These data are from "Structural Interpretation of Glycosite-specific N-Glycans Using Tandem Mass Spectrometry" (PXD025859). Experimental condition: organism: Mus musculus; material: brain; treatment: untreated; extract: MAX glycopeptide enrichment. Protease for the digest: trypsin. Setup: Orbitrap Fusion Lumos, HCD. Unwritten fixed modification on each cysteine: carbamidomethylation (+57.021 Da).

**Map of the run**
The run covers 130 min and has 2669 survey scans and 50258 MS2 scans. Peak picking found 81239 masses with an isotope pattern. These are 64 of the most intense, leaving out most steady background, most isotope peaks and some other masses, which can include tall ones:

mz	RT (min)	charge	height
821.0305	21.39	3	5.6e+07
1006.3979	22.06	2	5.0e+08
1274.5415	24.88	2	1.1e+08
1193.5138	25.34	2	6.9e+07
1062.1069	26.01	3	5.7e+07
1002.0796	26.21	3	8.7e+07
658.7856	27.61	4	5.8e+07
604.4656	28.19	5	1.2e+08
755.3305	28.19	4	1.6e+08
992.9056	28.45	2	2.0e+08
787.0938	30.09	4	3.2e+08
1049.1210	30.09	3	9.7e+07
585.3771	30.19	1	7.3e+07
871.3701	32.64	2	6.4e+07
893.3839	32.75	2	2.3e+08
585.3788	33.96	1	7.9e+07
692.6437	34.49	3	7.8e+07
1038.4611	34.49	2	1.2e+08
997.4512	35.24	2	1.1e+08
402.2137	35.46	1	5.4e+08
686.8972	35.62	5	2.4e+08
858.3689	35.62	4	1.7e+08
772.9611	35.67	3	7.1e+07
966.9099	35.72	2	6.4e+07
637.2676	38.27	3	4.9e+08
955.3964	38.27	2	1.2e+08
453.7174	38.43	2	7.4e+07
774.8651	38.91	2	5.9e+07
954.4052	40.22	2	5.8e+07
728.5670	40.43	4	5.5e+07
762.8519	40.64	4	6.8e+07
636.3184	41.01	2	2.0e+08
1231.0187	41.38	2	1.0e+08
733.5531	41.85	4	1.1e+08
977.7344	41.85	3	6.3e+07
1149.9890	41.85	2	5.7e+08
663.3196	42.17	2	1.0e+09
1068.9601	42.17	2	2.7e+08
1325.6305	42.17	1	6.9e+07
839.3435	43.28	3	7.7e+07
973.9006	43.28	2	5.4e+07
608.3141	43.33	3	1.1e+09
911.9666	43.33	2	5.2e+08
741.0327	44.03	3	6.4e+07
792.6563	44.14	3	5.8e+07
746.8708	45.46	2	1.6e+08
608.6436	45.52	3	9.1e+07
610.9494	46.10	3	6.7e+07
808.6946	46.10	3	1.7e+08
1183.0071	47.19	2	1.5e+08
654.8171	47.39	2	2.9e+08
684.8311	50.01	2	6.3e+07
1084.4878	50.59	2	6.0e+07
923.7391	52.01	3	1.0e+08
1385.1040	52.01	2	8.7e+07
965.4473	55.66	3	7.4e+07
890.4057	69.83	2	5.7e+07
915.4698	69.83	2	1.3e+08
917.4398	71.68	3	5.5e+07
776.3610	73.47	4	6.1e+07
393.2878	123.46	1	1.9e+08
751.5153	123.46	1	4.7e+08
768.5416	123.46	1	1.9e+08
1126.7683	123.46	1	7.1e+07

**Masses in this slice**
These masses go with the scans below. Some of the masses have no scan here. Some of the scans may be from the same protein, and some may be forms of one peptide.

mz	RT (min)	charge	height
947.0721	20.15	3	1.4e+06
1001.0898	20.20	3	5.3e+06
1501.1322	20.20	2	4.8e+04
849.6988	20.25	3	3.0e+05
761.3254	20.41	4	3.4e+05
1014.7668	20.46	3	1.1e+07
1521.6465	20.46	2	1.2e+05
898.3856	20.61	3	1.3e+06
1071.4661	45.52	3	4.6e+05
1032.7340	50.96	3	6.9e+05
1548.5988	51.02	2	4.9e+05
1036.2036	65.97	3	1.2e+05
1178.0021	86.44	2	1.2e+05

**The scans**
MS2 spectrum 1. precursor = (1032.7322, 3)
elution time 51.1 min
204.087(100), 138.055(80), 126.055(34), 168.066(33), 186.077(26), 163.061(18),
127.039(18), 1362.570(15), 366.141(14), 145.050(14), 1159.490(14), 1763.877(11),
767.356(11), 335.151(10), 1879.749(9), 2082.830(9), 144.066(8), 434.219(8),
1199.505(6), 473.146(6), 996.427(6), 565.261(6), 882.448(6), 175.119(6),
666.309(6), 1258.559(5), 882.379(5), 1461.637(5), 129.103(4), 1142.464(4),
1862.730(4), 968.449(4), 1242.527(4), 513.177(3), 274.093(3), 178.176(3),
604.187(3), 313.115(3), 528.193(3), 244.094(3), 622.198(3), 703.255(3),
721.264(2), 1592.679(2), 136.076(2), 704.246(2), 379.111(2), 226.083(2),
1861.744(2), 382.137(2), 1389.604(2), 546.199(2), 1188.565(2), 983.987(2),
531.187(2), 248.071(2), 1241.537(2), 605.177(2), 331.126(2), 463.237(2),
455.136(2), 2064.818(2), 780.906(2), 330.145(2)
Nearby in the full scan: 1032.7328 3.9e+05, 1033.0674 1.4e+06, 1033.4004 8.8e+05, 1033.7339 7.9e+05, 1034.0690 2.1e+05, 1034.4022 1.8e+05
Likeliest peptide: ENSCMVYNDTTMVCR and an N-glycan of composition HexNAc2Hex5 (+1216.423 Da), position not fixed by the fragments (fairly high)
What each peak is:
imm. Y 136.076
ox HexNAc fragment 138.055
ox HexNAc fragment 144.066
ox HexNAc-2H2O 168.066
y1 175.119
ox HexNAc-H2O 186.077
ox HexNAc 204.087
b2-H2O 226.083
b2 244.094
internal SC 248.071
b3-H2O 313.115
b3 331.126
y2 335.151
ox HexHexNAc 366.141
internal SCM 379.111
y3 434.219
b4-H2O 473.146
ox Hex2HexNAc 528.193
y4 565.261
b5-H2O 604.187
b5-NH3 605.177
b5 622.198
y5 666.309
b6-H2O 703.255
b6-NH3 704.246
b6 721.264
y6 767.356
y7 882.379
y8 996.427
y9-NH3 1142.464
y9 1159.490
y10-NH3 1241.537
y10 1258.559
y11 1389.604
Y0 1879.749
Y1 2082.830

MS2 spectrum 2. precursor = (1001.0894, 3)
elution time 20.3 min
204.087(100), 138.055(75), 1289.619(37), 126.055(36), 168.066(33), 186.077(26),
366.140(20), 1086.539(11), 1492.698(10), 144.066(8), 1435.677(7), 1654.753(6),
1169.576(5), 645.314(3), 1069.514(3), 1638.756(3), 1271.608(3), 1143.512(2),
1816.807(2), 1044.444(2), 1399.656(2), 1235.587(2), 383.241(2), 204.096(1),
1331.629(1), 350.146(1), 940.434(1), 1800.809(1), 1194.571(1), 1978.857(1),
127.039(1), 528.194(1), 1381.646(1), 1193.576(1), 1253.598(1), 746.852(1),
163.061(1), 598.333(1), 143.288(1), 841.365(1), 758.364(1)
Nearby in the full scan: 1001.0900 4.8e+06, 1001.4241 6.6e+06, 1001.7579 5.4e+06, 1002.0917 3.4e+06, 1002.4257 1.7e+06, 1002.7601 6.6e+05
Likeliest peptide: TLNCSGAHVK carrying about 1915 Da of N-glycan of unsettled composition (fairly high)
What each peak is:
ox HexNAc fragment 138.055
ox HexNAc fragment 144.066
ox HexNAc-2H2O 168.066
ox HexNAc-H2O 186.077
ox HexNAc 204.087
ox HexHexNAc 366.140
y3 383.241
ox Hex2HexNAc 528.194
y6 598.333
Y1++ 645.314
Y2++ 746.852
y7 758.364
b8 841.365
b9 940.434
Y0 1086.539
Y1 1289.619
Y1+Fuc 1435.677
Y2 1492.698
Y2+Fuc 1638.756
Y3 1654.753
Y4 1816.807
Y5 1978.857

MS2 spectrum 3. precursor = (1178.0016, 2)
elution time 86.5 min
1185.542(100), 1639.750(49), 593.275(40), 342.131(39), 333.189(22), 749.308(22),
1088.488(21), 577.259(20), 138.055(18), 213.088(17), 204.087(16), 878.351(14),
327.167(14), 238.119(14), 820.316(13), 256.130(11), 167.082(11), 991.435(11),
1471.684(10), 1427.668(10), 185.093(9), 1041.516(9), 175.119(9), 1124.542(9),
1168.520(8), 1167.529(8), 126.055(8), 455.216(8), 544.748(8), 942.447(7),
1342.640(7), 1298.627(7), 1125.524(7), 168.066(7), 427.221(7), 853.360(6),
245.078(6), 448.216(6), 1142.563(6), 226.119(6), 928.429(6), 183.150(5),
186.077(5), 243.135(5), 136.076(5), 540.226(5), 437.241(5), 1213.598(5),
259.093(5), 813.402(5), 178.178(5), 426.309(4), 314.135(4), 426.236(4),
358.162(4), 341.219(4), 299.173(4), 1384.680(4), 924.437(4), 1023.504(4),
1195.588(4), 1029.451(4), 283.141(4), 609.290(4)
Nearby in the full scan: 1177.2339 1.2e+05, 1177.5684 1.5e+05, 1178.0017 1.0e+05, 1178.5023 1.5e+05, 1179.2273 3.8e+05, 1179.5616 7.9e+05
Likeliest peptide: LEEDVDLGYVEDGTPCGPQMM (low) / M(ox)SYGGSTCHAYSNTRDRYGR (very low)
More than one sequence is compatible with the scan.
What each peak is (best match):
imm. Y 136.076
b2 243.135
y7 820.316

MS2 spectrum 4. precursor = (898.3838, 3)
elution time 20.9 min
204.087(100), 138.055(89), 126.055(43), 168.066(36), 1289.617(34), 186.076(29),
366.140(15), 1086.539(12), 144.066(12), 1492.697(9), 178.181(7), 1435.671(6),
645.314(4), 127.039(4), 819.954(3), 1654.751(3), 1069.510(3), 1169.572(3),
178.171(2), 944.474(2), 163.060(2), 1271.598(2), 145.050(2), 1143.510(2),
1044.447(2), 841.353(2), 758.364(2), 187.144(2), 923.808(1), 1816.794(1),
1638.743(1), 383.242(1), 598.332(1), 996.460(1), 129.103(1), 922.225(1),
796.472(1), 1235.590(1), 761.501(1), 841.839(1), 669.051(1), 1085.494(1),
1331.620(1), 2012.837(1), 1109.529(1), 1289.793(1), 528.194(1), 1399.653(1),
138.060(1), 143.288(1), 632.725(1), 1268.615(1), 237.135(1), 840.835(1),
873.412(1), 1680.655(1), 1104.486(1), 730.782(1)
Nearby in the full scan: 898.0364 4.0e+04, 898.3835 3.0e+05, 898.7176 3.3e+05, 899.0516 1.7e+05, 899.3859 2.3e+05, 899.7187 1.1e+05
Likeliest peptide: TLN(HexNAc4Hex4Fuc1)CSGAHVK (fairly high)
What each peak is:
y1-H2O 129.103
ox HexNAc fragment 138.055
ox HexNAc fragment 144.066
ox HexNAc-2H2O 168.066
ox HexNAc-H2O 186.076
a2 187.144
ox HexNAc 204.087
internal HV 237.135
ox HexHexNAc 366.140
y3 383.242
ox Hex2HexNAc 528.194
y6 598.332
Y1++ 645.314
y7 758.364
b8 841.353
Y0 1086.539
Y1 1289.617
Y1+Fuc 1435.671
Y2 1492.697
Y2+Fuc 1638.743
Y3 1654.751
Y4 1816.794

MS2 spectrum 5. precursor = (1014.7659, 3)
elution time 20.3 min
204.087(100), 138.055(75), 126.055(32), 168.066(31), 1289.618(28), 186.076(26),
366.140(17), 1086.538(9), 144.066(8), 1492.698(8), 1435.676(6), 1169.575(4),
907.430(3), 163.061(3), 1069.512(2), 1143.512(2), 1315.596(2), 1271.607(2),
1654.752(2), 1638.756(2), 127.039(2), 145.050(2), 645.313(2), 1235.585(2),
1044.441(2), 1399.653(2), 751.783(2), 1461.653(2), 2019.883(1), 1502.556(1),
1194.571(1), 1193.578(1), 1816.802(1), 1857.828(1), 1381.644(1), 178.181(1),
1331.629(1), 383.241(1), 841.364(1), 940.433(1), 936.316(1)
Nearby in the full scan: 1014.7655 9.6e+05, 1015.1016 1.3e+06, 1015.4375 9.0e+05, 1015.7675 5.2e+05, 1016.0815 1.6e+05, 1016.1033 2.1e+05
Likeliest peptide: TLNCSGAHVK plus an N-glycan near 1956 Da; its composition is open (fairly high)
What each peak is:
ox HexNAc fragment 138.055
ox HexNAc fragment 144.066
ox HexNAc-2H2O 168.066
ox HexNAc-H2O 186.076
ox HexNAc 204.087
ox HexHexNAc 366.140
y3 383.241
Y1++ 645.313
b8 841.364
b9 940.433
Y0 1086.538
Y1 1289.618
Y1+Fuc 1435.676
Y2 1492.698
Y2+Fuc 1638.756
Y3 1654.752
Y4 1816.802

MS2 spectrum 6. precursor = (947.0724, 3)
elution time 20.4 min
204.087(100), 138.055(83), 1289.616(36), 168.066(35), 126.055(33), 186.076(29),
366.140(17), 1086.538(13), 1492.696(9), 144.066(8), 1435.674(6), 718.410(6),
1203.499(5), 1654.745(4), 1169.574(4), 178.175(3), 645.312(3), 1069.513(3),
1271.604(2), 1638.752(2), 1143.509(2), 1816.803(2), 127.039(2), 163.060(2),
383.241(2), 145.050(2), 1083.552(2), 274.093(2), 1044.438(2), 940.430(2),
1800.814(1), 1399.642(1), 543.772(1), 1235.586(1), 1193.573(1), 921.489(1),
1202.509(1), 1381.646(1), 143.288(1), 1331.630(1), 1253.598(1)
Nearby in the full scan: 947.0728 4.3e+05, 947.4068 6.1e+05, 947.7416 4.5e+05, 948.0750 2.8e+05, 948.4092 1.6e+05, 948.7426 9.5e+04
Likeliest peptide: TLNCSGAHVK carrying about 1753 Da of N-glycan of unsettled composition (fairly high)
What each peak is:
ox HexNAc fragment 138.055
ox HexNAc fragment 144.066
ox HexNAc-2H2O 168.066
ox HexNAc-H2O 186.076
ox HexNAc 204.087
ox HexHexNAc 366.140
y3 383.241
Y0++ 543.772
Y1++ 645.312
b9 940.430
Y0 1086.538
Y1 1289.616
Y1+Fuc 1435.674
Y2 1492.696
Y2+Fuc 1638.752
Y3 1654.745
Y4 1816.803

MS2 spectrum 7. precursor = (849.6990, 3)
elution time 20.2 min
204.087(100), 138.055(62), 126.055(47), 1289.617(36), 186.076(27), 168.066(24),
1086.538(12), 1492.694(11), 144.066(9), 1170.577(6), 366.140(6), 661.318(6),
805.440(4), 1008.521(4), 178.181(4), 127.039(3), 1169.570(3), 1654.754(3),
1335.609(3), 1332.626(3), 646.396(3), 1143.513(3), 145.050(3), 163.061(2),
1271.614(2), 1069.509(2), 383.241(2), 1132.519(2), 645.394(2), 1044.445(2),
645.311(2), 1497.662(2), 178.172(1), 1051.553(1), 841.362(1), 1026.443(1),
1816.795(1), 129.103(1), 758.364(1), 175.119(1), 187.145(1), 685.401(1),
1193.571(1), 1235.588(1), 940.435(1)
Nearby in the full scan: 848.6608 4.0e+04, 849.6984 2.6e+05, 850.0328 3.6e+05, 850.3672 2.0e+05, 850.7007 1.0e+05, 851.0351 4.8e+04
Likeliest peptide: TLN(HexNAc4Hex4)CSGAHVK (fairly high)
What each peak is:
y1-H2O 129.103
ox HexNAc fragment 138.055
ox HexNAc fragment 144.066
ox HexNAc-2H2O 168.066
ox HexNAc-H2O 186.076
a2 187.145
ox HexNAc 204.087
ox HexHexNAc 366.140
y3 383.241
Y1++ 645.311
y7 758.364
b8 841.362
b9 940.435
Y0 1086.538
Y1 1289.617
Y2 1492.694
Y3 1654.754
Y4 1816.795

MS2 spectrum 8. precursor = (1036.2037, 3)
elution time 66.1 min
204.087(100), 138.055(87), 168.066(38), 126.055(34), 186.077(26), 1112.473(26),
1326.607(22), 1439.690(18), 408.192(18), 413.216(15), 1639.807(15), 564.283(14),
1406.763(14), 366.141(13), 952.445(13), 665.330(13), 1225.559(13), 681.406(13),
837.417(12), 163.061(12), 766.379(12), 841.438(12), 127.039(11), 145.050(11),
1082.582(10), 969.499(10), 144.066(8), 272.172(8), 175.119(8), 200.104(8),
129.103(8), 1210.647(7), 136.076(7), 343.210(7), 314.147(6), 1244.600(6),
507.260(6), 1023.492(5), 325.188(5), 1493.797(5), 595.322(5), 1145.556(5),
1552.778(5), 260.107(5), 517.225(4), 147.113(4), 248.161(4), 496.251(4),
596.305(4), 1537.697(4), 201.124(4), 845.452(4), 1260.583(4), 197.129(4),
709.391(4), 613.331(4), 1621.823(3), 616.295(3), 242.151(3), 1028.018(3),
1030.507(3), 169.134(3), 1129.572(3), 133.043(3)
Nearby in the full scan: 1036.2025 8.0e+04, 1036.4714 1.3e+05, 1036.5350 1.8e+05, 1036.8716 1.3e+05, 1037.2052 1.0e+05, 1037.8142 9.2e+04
Likeliest peptide: KVVSNVCEGGVDLQQSPVQLQCPLQAPR (fairly high)
What each peak is:
imm. C(cam) 133.043
y1 175.119
y2 272.172
y3 343.210
y6 681.406
y7 841.438
y8 969.499
b10 1030.507
y9 1082.582
b11 1129.572
y10 1210.647
b12 1244.600
y12 1406.763
y13 1493.797

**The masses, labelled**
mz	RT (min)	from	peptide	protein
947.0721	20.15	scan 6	TLNCSGAHVK plus an N-glycan near 1753 Da; its composition is open	Adam22
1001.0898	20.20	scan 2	TLNCSGAHVK, glycosylated (about 1915 Da of glycan, composition uncertain)	Adam22
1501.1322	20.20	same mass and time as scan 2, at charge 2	TLNCSGAHVK carrying about 1915 Da of N-glycan of unsettled composition	Adam22
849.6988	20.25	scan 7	TLN(HexNAc4Hex4)CSGAHVK	Adam22
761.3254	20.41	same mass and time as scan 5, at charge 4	TLNCSGAHVK carrying about 1956 Da of N-glycan of unsettled composition	Adam22
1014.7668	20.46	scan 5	TLNCSGAHVK with an N-glycan of about 1956 Da, composition not settled	Adam22
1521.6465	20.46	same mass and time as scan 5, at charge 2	TLNCSGAHVK with an N-glycan of about 1956 Da, composition not settled	Adam22
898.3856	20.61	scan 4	TLN(HexNAc4Hex4Fuc1)CSGAHVK	Adam22
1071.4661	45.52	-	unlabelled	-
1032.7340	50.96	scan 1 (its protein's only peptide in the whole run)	ENSCMVYNDTTMVCR with an N-glycan of composition HexNAc2Hex5 (+1216.423 Da) (unlocalised)	Plxna1 (rests on one peptide)
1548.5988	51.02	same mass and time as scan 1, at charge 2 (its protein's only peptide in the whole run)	ENSCMVYNDTTMVCR with an N-glycan of composition HexNAc2Hex5 (+1216.423 Da) (unlocalised)	Plxna1 (rests on one peptide)
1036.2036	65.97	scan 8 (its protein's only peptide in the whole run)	KVVSNVCEGGVDLQQSPVQLQCPLQAPR	Sorcs2 (rests on one peptide)
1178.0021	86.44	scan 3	LEEDVDLGYVEDGTPCGPQMM (uncertain)	Adam22, if the peptide is right